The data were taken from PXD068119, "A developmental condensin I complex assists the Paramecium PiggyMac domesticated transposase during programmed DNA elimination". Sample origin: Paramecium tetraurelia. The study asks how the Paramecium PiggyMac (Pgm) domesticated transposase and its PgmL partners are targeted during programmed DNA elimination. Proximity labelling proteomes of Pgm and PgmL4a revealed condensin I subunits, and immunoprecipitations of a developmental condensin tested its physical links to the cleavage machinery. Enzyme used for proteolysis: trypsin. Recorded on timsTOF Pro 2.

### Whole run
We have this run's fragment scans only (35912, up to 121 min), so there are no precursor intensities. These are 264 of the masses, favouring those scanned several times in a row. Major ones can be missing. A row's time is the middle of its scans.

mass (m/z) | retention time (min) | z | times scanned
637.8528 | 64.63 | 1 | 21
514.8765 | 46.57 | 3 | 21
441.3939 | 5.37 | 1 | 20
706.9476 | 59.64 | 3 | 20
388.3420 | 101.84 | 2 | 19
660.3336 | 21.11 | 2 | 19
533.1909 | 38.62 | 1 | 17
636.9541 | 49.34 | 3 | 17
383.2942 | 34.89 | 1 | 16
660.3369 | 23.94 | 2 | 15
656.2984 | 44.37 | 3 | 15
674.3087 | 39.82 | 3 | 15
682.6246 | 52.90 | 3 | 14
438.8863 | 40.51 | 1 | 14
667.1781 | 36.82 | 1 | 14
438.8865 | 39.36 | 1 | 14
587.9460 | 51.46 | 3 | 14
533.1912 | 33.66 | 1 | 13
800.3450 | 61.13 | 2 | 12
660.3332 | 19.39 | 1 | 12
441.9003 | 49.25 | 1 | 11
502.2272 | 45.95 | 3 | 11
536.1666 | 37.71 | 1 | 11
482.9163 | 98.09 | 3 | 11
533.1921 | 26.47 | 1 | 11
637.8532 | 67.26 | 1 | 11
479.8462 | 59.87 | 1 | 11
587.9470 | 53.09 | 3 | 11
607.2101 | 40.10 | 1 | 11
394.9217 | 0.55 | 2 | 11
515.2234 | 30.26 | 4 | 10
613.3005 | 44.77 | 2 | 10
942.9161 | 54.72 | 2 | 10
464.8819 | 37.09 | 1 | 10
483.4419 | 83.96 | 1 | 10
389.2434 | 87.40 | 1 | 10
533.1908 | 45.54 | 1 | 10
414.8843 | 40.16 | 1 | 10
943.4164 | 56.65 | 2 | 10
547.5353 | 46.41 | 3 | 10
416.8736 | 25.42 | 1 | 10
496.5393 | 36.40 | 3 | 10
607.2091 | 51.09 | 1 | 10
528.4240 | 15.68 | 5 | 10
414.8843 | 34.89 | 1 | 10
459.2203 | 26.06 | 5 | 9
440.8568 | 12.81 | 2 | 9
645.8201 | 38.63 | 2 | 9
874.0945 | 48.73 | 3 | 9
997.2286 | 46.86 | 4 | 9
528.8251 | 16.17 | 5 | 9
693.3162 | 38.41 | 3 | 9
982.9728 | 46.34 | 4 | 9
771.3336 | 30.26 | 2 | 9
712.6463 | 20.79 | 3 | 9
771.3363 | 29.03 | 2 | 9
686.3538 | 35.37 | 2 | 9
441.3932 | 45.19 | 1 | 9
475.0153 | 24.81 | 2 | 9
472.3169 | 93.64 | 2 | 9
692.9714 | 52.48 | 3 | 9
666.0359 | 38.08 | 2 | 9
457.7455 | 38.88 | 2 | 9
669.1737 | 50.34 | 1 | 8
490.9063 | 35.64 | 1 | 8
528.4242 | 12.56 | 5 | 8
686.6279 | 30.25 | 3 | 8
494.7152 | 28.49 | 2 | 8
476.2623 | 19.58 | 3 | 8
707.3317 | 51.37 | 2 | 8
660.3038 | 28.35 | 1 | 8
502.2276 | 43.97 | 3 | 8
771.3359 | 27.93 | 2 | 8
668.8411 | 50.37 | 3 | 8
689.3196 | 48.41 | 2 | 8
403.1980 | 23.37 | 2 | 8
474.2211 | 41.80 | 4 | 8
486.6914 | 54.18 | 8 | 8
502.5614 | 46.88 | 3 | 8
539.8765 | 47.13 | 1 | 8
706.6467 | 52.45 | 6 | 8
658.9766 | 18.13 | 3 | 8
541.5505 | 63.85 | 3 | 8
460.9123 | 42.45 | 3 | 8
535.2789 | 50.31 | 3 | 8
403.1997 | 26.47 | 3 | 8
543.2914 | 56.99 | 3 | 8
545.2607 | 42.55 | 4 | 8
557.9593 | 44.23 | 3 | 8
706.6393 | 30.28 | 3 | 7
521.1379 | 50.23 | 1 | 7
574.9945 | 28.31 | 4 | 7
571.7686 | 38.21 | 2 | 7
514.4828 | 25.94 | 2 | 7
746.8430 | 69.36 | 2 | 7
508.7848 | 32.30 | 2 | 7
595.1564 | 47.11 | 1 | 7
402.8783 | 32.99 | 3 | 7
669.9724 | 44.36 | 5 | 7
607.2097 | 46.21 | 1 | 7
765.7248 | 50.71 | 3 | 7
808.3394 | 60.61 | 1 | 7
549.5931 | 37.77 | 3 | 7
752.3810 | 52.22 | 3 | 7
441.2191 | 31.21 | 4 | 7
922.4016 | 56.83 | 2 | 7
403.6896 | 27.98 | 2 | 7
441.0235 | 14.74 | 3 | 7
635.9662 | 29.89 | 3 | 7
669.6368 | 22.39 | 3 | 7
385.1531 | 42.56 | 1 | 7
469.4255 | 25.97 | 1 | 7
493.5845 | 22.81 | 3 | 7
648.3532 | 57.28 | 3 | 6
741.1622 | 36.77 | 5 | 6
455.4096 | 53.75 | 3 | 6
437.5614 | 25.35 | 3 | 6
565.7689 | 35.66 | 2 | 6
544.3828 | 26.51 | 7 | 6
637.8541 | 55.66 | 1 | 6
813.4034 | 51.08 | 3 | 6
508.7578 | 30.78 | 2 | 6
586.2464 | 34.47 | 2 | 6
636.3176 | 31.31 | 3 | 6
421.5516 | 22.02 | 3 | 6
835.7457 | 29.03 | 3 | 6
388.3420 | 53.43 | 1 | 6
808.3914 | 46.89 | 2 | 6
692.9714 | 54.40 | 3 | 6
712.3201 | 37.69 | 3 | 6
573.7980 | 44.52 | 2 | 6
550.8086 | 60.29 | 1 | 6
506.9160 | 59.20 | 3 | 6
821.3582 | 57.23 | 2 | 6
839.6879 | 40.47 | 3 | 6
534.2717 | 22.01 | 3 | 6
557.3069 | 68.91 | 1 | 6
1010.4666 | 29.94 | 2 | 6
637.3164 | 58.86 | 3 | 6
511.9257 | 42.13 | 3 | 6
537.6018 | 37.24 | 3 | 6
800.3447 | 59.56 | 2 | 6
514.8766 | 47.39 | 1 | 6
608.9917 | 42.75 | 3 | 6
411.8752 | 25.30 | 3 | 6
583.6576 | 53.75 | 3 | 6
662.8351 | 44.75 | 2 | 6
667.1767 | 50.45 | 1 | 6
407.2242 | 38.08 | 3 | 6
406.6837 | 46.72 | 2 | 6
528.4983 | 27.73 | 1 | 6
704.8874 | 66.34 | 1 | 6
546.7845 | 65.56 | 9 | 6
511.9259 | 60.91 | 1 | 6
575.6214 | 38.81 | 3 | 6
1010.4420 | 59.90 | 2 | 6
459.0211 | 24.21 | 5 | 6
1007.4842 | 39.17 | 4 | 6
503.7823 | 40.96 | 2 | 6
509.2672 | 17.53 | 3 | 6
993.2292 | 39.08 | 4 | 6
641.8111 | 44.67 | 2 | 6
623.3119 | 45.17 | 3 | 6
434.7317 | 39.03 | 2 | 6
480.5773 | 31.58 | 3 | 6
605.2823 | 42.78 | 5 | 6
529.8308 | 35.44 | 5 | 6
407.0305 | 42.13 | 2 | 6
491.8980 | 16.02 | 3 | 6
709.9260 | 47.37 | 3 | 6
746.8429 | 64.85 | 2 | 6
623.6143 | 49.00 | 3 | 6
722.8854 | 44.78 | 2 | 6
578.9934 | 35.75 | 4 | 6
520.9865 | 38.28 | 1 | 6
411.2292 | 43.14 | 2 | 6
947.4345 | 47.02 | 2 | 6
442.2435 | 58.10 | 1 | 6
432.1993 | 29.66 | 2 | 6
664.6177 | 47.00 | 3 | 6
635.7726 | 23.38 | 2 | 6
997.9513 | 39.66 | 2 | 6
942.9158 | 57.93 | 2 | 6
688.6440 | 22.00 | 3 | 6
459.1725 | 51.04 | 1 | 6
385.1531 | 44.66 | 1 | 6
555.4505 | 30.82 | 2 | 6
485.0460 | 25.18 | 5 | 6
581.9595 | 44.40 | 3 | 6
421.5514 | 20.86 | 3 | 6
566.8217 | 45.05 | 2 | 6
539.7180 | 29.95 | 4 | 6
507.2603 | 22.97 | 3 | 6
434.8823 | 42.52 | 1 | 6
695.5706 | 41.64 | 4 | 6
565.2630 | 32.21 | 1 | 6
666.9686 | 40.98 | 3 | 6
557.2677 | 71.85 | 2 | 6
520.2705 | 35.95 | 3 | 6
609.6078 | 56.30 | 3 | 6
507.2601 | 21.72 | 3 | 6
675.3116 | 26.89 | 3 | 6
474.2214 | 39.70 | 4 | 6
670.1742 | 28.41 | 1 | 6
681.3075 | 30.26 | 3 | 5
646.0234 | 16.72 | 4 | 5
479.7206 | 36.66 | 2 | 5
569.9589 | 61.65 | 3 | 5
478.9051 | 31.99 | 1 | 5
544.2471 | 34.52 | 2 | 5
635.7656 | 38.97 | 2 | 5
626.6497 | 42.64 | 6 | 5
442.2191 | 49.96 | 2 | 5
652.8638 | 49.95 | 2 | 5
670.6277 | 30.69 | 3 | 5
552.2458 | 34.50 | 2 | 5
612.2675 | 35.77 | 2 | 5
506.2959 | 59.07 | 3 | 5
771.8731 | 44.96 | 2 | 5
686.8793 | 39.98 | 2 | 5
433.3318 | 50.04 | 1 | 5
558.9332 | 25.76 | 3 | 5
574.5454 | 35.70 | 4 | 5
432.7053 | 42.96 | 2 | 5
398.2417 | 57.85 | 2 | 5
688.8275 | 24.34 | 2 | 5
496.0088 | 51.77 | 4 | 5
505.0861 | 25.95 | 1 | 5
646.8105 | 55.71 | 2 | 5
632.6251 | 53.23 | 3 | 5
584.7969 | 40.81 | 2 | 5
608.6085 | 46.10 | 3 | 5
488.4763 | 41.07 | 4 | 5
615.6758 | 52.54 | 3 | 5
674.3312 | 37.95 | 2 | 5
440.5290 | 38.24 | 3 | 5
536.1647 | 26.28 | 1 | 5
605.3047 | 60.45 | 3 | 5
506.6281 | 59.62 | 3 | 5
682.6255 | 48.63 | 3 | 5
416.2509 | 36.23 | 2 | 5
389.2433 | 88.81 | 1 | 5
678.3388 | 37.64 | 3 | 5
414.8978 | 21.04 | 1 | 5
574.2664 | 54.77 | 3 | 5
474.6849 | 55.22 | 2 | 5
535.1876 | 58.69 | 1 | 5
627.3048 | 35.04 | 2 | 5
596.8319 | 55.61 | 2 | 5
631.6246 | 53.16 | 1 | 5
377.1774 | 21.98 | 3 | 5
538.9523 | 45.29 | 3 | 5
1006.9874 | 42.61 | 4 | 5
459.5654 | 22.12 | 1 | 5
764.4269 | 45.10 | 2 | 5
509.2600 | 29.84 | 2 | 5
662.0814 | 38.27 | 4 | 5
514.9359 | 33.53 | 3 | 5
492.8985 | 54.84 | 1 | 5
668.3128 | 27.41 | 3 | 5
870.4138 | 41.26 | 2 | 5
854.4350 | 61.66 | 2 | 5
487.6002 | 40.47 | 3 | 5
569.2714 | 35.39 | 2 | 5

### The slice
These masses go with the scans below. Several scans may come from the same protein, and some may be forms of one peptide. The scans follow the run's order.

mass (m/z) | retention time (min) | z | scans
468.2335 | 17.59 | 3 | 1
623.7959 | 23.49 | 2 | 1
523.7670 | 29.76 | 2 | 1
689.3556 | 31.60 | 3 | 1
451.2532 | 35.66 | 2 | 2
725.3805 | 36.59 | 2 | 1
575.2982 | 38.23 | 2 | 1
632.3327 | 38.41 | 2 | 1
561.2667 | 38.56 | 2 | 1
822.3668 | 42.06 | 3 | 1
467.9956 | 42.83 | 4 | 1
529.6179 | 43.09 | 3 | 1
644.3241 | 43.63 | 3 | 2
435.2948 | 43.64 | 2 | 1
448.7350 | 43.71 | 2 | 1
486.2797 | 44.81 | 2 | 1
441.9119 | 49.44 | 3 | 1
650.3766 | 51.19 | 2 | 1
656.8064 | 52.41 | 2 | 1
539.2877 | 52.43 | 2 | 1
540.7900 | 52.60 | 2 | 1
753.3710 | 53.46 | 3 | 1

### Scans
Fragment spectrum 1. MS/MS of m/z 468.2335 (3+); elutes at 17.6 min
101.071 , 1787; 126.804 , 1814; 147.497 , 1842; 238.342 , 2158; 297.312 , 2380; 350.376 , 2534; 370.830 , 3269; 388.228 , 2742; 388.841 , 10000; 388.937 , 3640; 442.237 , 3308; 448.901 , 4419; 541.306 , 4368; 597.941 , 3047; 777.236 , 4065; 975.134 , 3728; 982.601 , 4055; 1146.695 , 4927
Top candidate: RAVDVNAC(cam)EVNR
ID confidence: probable
Explained peaks: y3 388.228, b4 442.237, b5 541.306

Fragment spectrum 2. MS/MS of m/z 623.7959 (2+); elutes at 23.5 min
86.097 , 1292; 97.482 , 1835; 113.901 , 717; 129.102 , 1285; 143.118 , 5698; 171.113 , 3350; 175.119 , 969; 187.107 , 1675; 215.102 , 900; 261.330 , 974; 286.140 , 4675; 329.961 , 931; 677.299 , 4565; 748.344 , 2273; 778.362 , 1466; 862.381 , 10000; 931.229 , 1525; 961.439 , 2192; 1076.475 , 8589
Top candidate: AVDVNAC(cam)EVNR
ID confidence: secure
Explained peaks: a2 143.118, b2 171.113, y1 175.119, internal-VD-CO 187.107, internal-VD 215.102, b3 286.140, y5 677.299, y6 748.344, y7 862.381, y8 961.439, y9 1076.475

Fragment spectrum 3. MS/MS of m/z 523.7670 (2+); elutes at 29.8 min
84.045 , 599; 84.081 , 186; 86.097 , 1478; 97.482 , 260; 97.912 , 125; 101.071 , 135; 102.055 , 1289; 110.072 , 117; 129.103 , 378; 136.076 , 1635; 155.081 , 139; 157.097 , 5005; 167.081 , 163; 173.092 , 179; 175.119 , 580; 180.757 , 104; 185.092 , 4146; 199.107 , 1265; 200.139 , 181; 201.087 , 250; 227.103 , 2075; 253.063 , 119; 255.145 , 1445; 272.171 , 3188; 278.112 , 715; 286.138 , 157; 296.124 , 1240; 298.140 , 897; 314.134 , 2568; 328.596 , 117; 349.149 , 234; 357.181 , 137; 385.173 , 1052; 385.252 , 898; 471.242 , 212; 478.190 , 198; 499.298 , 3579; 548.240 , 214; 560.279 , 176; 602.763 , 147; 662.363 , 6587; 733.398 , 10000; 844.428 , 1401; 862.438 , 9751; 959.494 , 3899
Top candidate: SPEAYNIPR
ID confidence: secure
Explained peaks: imm(E-H2O) 84.045, imm(L/I) 86.097, imm(E) 102.055, imm(Y) 136.076, a2 157.097, b2-H2O 167.081, internal-EA-CO 173.092, y1 175.119, b2 185.092, internal-PE-CO 199.107, internal-EA 201.087, internal-PE 227.103, y2-NH3 255.145, y2 272.171, internal-YN 278.112, a3 286.138, b3-H2O 296.124, internal-PEA 298.140, b3 314.134, internal-AYN 349.149, b4 385.173, y3 385.252, y8-H2O^2 471.242, internal-EAYN 478.190, y4 499.298, b5 548.240, y5 662.363, y6 733.398, y7-H2O 844.428, y7 862.438, y8 959.494

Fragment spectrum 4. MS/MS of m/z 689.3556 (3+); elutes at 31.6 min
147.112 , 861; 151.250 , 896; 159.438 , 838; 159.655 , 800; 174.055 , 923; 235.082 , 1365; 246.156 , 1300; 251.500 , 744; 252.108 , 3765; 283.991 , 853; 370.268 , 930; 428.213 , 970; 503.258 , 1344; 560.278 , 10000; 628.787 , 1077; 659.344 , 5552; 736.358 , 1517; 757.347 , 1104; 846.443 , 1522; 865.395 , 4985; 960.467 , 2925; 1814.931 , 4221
Top candidate: NHLEELEIKNESNIQQK
ID confidence: probable
Explained peaks: y1 147.112, b2-NH3 235.082, b2 252.108, b6 736.358, b7 865.395, y8 960.467, y15 1814.931

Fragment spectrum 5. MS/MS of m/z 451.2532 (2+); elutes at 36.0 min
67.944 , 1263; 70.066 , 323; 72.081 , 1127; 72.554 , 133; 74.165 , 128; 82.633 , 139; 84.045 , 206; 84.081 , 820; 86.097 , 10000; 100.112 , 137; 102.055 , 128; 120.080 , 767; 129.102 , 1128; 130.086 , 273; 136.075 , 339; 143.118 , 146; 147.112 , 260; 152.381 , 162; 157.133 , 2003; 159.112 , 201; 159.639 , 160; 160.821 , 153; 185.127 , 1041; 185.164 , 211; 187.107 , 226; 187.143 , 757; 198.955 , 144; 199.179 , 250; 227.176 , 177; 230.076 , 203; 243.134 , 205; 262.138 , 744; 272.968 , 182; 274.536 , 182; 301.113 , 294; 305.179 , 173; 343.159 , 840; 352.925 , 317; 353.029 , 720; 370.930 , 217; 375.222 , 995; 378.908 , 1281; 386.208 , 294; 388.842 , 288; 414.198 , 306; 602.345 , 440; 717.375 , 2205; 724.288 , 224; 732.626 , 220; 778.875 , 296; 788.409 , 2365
Top candidate: LADNLLDK
ID confidence: secure
Explained peaks: imm(K-NH3) 84.081, imm(L/I) 86.097, y1-H2O 129.102, y1-NH3 130.086, y1 147.112, a2 157.133, b2 185.127, internal-LL-CO 199.179, internal-LL 227.176, internal-DN 230.076, y2 262.138, internal-ADN 301.113, internal-DNL 343.159, y3 375.222, b4 414.198, y5 602.345, y6 717.375, y7 788.409

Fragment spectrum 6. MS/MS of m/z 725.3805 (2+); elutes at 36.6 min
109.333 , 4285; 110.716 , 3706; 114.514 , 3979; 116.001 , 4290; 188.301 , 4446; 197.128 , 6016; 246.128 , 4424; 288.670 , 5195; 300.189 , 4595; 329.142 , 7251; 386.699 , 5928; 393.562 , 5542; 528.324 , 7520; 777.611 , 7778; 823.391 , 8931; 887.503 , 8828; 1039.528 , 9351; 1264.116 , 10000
Top candidate: DVNYALM(ox)VGAKPR
ID confidence: probable
Explained peaks: b3 329.142, y5 528.324, y8 887.503

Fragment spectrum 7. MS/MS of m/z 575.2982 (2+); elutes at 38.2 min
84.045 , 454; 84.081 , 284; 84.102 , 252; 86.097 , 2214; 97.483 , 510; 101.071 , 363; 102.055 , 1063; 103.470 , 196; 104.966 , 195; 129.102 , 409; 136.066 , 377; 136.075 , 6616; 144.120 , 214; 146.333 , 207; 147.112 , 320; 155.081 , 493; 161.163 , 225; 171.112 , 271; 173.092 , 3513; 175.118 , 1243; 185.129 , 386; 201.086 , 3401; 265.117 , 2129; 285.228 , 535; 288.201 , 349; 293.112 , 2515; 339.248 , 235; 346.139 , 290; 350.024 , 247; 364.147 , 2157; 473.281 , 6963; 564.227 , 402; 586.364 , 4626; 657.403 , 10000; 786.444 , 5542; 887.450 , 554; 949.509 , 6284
Top candidate: AEYEAIGQIR
ID confidence: secure
Explained peaks: imm(E-H2O) 84.045, imm(L/I) 86.097, imm(Q) 101.071, imm(E) 102.055, imm(Y) 136.075, internal-IG 171.112, a2 173.092, y1 175.118, internal-AI 185.129, b2 201.086, internal-EY-CO 265.117, y2 288.201, internal-EY 293.112, b3-H2O 346.139, b3 364.147, y4 473.281, b5 564.227, y5 586.364, y6 657.403, y7 786.444, y8 949.509

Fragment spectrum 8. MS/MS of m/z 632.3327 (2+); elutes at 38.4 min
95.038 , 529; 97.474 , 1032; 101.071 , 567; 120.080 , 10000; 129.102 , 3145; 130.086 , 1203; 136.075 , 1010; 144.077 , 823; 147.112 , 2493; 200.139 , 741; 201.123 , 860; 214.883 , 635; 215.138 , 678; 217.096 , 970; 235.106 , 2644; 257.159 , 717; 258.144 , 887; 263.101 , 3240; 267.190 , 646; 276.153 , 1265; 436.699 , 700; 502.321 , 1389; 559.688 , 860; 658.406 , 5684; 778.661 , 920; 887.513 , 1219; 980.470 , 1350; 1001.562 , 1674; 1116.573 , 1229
Top candidate: FDNTQGVIIEK
ID confidence: secure
Explained peaks: imm(Q) 101.071, imm(F) 120.080, y1-H2O 129.102, y1-NH3 130.086, y1 147.112, a2 235.106, y2-H2O 258.144, b2 263.101, y2 276.153, y4 502.321, y6 658.406, y8 887.513, y9 1001.562, y10 1116.573

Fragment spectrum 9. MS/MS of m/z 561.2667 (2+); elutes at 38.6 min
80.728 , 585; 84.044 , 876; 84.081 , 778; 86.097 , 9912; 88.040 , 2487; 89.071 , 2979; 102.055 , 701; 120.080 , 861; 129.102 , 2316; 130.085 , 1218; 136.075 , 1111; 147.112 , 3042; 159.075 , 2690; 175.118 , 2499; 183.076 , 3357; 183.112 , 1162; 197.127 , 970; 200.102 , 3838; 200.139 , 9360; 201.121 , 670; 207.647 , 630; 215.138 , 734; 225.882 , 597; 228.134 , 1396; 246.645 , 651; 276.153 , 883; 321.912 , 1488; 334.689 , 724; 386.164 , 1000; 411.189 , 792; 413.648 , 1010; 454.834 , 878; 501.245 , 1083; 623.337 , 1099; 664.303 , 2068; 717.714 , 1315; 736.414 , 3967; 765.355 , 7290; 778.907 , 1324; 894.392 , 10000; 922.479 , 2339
Top candidate: NLETYYYR
ID confidence: secure
Explained peaks: imm(E-H2O) 84.044, imm(L/I) 86.097, imm(E) 102.055, imm(Y) 136.075, y1 175.118, a2 200.139, b2 228.134, y3 501.245, y4 664.303, y5 765.355, y6 894.392

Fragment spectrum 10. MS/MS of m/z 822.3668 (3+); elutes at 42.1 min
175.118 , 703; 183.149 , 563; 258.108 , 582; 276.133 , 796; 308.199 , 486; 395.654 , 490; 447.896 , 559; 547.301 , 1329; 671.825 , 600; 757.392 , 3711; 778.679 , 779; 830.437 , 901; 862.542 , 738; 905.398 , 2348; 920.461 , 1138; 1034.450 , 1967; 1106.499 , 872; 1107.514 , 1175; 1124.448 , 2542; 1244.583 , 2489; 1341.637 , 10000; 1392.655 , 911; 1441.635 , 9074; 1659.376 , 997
Top candidate: FQM(ox)KEEEGEPPIEDNEPFQR
ID confidence: probable
Explained peaks: y1 175.118, b2 276.133, y4 547.301, y7 905.398, y8 1034.450, b9 1124.448, y10 1244.583, y11 1341.637

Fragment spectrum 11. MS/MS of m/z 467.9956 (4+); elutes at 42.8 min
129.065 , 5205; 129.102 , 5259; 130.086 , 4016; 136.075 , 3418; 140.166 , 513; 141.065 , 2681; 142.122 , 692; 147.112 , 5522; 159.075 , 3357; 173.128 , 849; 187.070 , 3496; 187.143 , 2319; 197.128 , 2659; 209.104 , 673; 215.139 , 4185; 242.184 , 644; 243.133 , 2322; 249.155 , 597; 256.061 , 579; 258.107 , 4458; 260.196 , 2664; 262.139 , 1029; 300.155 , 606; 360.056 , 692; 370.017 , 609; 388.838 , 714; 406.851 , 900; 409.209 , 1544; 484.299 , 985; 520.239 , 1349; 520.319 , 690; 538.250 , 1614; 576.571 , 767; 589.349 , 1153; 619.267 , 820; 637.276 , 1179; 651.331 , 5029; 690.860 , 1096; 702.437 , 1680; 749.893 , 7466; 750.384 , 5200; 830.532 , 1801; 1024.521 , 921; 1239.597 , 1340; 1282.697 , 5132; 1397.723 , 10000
Top candidate: AGELTDDEAHKITEVIK
ID confidence: secure
Explained peaks: b2 129.065, y1-H2O 129.102, y1-NH3 130.086, y1 147.112, internal-GE-CO 159.075, internal-GE 187.070, internal-LT-CO 187.143, internal-LT-H2O 197.128, internal-AH 209.104, internal-LT 215.139, y2-H2O 242.184, internal-EL 243.133, b3 258.107, y2 260.196, internal-GEL 300.155, y8^2 484.299, y5 589.349, y6 702.437, y13^2 749.893, y7 830.532, y11 1282.697, y12 1397.723

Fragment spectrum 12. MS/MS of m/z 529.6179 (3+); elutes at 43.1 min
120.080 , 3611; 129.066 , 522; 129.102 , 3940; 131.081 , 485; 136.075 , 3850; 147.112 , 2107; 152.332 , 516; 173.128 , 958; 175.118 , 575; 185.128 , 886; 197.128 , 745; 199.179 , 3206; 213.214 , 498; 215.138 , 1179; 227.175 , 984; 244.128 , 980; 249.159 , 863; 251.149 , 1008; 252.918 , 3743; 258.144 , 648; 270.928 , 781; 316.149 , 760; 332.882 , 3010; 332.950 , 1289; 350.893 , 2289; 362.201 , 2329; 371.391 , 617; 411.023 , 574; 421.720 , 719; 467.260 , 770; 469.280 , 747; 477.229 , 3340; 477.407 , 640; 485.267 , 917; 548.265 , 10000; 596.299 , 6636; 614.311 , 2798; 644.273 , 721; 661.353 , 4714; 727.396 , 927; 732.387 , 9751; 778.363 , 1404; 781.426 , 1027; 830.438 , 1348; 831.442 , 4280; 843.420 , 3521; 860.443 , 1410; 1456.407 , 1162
Top candidate: ELKNEIQAIADSQK
ID confidence: secure
Explained peaks: y1-H2O 129.102, y1 147.112, internal-AI 185.128, a2 215.138, y2-NH3 258.144, y3 362.201, y8-H2O^2 421.720, b4-H2O 467.260, y4 477.229, b4 485.267, y5 548.265, b5-H2O 596.299, b5 614.311, y6 661.353, b6 727.396, y7 732.387, y8-NH3 843.420, y8 860.443

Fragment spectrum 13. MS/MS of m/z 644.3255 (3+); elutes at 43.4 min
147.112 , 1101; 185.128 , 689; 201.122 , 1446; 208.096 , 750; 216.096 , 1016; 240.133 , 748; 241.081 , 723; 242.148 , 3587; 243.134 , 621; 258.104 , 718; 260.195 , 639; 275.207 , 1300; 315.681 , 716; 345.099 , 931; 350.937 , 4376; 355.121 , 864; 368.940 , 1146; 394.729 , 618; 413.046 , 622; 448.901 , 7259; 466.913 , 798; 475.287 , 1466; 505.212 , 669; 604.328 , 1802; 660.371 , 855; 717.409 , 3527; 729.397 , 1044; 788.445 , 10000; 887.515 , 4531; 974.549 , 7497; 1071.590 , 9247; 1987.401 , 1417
Top candidate: LQEENDDLSVALEAEKK
ID confidence: secure
Explained peaks: y1 147.112, internal-AL 185.128, internal-LS 201.122, b2 242.148, internal-LE 243.134, y2 275.207, y7^2 394.729, y4 475.287, y5 604.328, y6 717.409, y7 788.445, y8 887.515, y9 974.549

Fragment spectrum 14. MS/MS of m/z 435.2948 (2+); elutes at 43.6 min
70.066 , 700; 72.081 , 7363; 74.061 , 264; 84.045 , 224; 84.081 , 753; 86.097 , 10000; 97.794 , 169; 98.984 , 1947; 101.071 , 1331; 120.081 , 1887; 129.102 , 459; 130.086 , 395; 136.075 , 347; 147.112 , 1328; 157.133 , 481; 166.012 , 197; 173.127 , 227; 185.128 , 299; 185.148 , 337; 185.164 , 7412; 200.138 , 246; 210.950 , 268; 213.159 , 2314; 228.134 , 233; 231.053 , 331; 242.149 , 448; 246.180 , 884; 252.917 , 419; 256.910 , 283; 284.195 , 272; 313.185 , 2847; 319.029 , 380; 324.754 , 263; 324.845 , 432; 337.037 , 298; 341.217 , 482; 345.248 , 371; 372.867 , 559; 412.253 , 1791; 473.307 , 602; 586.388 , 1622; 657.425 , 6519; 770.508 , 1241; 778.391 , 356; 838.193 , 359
Top candidate: VLALQVVK
ID confidence: secure
Explained peaks: imm(V) 72.081, imm(Q-NH3) 84.045, imm(K-NH3) 84.081, imm(L/I) 86.097, imm(Q) 101.071, y1-H2O 129.102, y1-NH3 130.086, y1 147.112, internal-LA-CO 157.133, internal-LA 185.128, a2 185.164, internal-QV-CO 200.138, b2 213.159, internal-QV 228.134, internal-LQ 242.149, y2 246.180, b3 284.195, internal-ALQ 313.185, internal-LQV 341.217, y3 345.248, internal-ALQV 412.253, y4 473.307, y5 586.388, y6 657.425, y7 770.508

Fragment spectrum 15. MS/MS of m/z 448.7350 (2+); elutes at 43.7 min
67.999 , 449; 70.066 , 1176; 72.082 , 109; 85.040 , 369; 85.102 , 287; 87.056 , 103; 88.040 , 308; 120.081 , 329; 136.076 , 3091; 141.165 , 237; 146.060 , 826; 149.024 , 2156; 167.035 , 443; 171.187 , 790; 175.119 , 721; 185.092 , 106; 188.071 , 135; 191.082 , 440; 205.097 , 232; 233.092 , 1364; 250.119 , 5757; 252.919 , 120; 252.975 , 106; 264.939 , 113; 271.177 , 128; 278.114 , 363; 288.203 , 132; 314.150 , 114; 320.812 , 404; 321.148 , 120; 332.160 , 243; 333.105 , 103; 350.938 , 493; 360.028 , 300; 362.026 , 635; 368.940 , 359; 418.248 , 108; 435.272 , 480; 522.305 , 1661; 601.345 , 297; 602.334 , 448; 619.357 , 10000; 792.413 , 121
Top candidate: NYPSFLR
ID confidence: secure
Explained peaks: imm(P) 70.066, a1 87.056, imm(F) 120.081, imm(Y) 136.076, y1 175.119, internal-PS 185.092, a2 250.119, y2-NH3 271.177, b2 278.114, y2 288.203, internal-PSF-H2O 314.150, internal-PSF 332.160, y3-NH3 418.248, y3 435.272, y4 522.305, y5-H2O 601.345, y5-NH3 602.334, y5 619.357

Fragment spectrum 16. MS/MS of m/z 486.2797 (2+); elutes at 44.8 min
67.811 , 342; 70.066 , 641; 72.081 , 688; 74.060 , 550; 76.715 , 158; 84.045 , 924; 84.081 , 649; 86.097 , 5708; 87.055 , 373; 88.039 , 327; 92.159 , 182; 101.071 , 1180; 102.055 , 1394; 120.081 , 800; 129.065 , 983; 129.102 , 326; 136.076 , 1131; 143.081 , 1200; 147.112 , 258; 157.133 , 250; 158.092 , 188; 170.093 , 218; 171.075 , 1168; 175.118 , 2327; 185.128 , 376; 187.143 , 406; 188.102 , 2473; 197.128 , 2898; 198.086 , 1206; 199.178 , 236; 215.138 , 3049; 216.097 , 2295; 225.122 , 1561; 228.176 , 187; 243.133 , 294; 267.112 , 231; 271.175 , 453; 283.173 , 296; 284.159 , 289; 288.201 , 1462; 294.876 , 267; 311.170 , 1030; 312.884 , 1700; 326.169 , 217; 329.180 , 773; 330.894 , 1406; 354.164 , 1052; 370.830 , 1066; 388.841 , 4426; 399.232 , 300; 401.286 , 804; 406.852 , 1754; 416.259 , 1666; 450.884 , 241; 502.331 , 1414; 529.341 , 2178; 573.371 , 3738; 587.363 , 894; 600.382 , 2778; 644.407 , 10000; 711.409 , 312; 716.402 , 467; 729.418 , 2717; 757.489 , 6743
Top candidate: ELEALQIR
ID confidence: secure
Explained peaks: imm(E-H2O) 84.045, imm(L/I) 86.097, imm(Q) 101.071, a1 102.055, y1-NH3 158.092, y1 175.118, a2 215.138, b2-H2O 225.122, b2 243.133, y2-NH3 271.175, y2 288.201, b3-H2O 354.164, y3-NH3 399.232, y3 416.259, y4 529.341, y5 600.382, y6-H2O 711.409, y6 729.418

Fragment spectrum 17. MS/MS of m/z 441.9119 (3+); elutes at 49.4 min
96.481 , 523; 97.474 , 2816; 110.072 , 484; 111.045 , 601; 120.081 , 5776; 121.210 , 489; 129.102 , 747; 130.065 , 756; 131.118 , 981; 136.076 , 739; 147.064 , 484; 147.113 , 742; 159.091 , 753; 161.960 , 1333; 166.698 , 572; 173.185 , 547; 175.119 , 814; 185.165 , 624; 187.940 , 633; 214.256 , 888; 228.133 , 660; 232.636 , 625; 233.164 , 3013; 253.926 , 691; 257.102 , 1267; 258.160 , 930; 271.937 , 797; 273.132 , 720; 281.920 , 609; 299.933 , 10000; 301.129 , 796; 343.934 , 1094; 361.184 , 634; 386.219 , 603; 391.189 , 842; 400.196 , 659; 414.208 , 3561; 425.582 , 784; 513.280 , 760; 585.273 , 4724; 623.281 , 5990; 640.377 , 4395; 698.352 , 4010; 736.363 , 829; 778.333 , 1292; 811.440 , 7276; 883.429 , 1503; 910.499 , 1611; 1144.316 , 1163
Top candidate: INWVILGHSER
ID confidence: secure
Explained peaks: imm(H) 110.072, imm(W) 159.091, y1 175.119, b2 228.133, a3 386.219, y3 391.189, internal-NWV 400.196, b3 414.208, b4 513.280, y5 585.273, y6 698.352, y7 811.440, y8 910.499

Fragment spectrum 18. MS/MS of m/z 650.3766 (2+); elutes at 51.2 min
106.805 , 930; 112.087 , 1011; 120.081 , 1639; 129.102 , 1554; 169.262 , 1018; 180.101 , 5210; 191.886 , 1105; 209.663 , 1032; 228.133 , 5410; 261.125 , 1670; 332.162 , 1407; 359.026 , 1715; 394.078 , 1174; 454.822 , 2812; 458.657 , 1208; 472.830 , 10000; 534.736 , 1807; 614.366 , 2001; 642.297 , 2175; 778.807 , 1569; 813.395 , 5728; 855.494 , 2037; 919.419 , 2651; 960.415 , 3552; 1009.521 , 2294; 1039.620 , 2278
Top candidate: IM(ox)ALLQPGVSVR
ID confidence: probable
Explained peaks: imm(R-NH3) 112.087, b2 261.125, b3 332.162, y8 855.494, y10 1039.620

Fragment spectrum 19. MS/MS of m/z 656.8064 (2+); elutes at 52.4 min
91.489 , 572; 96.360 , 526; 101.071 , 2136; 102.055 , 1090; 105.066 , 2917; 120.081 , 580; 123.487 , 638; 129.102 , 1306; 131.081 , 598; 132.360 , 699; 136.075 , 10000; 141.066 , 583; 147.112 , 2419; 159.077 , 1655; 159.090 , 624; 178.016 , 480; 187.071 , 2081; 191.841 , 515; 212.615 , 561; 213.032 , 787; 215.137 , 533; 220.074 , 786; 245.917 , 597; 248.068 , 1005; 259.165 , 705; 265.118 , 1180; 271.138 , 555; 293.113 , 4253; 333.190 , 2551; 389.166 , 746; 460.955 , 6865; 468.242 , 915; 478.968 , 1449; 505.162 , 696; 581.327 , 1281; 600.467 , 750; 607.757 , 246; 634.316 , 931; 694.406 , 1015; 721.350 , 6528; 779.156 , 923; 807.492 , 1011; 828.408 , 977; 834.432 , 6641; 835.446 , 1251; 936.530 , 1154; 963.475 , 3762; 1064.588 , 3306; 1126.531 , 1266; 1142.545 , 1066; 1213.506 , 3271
Top candidate: GEYEISSDVWK
ID confidence: secure
Explained peaks: imm(E) 102.055, y1-H2O 129.102, imm(Y) 136.075, y1 147.112, a2 159.077, imm(W) 159.090, b2 187.071, internal-EY-CO 265.118, internal-EY 293.113, y2 333.190, internal-SSDV 389.166, y5 634.316, y6 721.350, y7 834.432, y8 963.475, y9 1126.531

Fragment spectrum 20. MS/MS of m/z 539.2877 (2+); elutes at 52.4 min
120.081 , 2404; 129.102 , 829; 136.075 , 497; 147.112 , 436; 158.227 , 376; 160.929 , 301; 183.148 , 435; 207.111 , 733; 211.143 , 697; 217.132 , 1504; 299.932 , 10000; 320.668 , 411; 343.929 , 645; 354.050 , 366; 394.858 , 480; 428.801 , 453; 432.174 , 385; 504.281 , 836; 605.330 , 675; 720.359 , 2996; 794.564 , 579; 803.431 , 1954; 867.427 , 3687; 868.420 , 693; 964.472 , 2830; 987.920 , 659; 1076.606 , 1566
Top candidate: LPFDTPM(ox)IK
ID confidence: secure
Explained peaks: imm(F) 120.081, y1-H2O 129.102, y1 147.112, a2 183.148, b2 211.143, y4 504.281, y5 605.330, y6 720.359, y7-CH4SO 803.431, y7 867.427, y8 964.472

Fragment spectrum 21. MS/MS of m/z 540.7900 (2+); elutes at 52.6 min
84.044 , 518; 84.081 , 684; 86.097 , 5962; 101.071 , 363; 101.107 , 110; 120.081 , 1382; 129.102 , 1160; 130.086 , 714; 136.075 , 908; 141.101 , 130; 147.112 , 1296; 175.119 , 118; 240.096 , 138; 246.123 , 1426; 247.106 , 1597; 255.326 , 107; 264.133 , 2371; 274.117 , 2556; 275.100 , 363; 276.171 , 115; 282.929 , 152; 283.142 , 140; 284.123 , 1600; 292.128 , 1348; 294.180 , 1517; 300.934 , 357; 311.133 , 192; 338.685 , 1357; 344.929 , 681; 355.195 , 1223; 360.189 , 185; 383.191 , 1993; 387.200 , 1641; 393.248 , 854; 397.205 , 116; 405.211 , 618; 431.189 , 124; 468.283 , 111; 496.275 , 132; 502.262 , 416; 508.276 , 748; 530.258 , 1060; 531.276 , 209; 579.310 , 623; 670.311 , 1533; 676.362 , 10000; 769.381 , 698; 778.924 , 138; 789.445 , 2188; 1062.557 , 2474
Top candidate: QYIPADVFK
ID confidence: secure
Explained peaks: imm(Q-NH3) 84.044, imm(K-NH3) 84.081, imm(L/I) 86.097, a1 101.071, imm(K) 101.107, imm(F) 120.081, y1-H2O 129.102, y1-NH3 130.086, imm(Y) 136.075, y1 147.112, a2 264.133, b2-H2O 274.117, b2-NH3 275.100, y2-H2O 276.171, internal-PAD 284.123, b2 292.128, y2 294.180, y6^2 338.685, internal-PADV 383.191, b3-H2O 387.200, y3 393.248, internal-IPAD 397.205, b3 405.211, b4 502.262, y4 508.276, internal-PADVF 530.258, y5 579.310, b6-H2O 670.311, y6 676.362, b7-H2O 769.381, y7 789.445

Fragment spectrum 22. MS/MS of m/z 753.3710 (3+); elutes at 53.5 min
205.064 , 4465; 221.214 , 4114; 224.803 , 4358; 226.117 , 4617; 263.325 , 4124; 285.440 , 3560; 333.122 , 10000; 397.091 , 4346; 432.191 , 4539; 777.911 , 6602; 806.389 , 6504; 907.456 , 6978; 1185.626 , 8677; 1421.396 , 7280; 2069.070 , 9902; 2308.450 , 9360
Top candidate: M(ox)GQVVEADNLGEEYKGYVLK
ID confidence: uncertain
Explained peaks: b2 205.064, b3 333.122, b4 432.191, y10 1185.626

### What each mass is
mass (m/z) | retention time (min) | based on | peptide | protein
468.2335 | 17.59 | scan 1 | RAVDVNAC(cam)EVNR | Coronin (A0DQA6)
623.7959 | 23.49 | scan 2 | AVDVNAC(cam)EVNR | Coronin (A0DQA6)
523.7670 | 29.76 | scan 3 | SPEAYNIPR | 40S ribosomal protein S18 (A0DY77)
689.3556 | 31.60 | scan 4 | NHLEELEIKNESNIQQK | GRIP domain-containing protein (A0CI73)
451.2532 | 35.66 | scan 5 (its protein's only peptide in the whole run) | LADNLLDK | NOWA4 (rests on one peptide)
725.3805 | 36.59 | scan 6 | DVNYALM(ox)VGAKPR | Malate dehydrogenase (A0BHM8)
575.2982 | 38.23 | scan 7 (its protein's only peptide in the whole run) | AEYEAIGQIR | Uncharacterized protein (A0CKX0) (rests on one peptide)
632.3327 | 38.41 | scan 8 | FDNTQGVIIEK | KOW domain-containing protein (A0D4Q4)
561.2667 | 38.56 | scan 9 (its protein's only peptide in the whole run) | NLETYYYR | Vacuolar proton pump subunit B (A0CVK6) (rests on one peptide)
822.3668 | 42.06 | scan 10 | FQM(ox)KEEEGEPPIEDNEPFQR | KOW domain-containing protein (A0D4Q4)
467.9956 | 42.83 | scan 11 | AGELTDDEAHKITEVIK | 40S ribosomal protein S18 (A0DY77)
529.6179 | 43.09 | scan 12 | ELKNEIQAIADSQK | HSF-type DNA-binding domain-containing protein (A0D662)
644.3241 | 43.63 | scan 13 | LQEENDDLSVALEAEKK | GRIP domain-containing protein (A0CI73)
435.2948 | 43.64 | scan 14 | VLALQVVK | 40S ribosomal protein S6 (A0CU37)
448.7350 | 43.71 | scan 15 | NYPSFLR | HSF-type DNA-binding domain-containing protein (A0D662)
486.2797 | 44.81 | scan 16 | ELEALQIR | GRIP domain-containing protein (A0CI73)
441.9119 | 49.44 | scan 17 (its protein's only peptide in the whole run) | INWVILGHSER | Triosephosphate isomerase (A0BYF1) (rests on one peptide)
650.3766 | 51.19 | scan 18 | IM(ox)ALLQPGVSVR | Pre-mRNA-splicing factor 38 (A0CFN0)
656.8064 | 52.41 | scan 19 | GEYEISSDVWK | GRIP domain-containing protein (A0CI73)
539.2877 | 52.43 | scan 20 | LPFDTPM(ox)IK | Coronin (A0DQA6)
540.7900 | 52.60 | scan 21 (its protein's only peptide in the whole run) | QYIPADVFK | Uncharacterized protein (A0E6X2) (rests on one peptide)
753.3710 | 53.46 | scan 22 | M(ox)GQVVEADNLGEEYKGYVLK (uncertain) | 40S ribosomal protein S6 (A0CU37), if the peptide is right

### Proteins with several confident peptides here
- Scans 1, 2 and 20: 3 peptides of Coronin (GSPATT00002623001, A0DQA6). These scans cover residues 63-71 and 311-322 of its 459 residues.
- Scans 3 and 11: 2 peptides of 40S ribosomal protein S18 (GSPATT00002962001, A0DY77). These scans cover residues 58-83 of its 155 residues.
- Scans 4, 13, 16 and 19: 4 peptides of GRIP domain-containing protein (GSPATT00007625001, A0CI73). These scans cover residues 30-40, 87-103, 156-172 and 202-209 of its 504 residues.
- Scans 8 and 10: 2 peptides of KOW domain-containing protein (GSPATT00013468001, A0D4Q4). These scans cover residues 302-321 and 665-675 of its 806 residues.
- Scans 12 and 15: 2 peptides of HSF-type DNA-binding domain-containing protein (GSPATT00013959001, A0D662). These scans cover residues 74-80 and 145-158 of its 318 residues.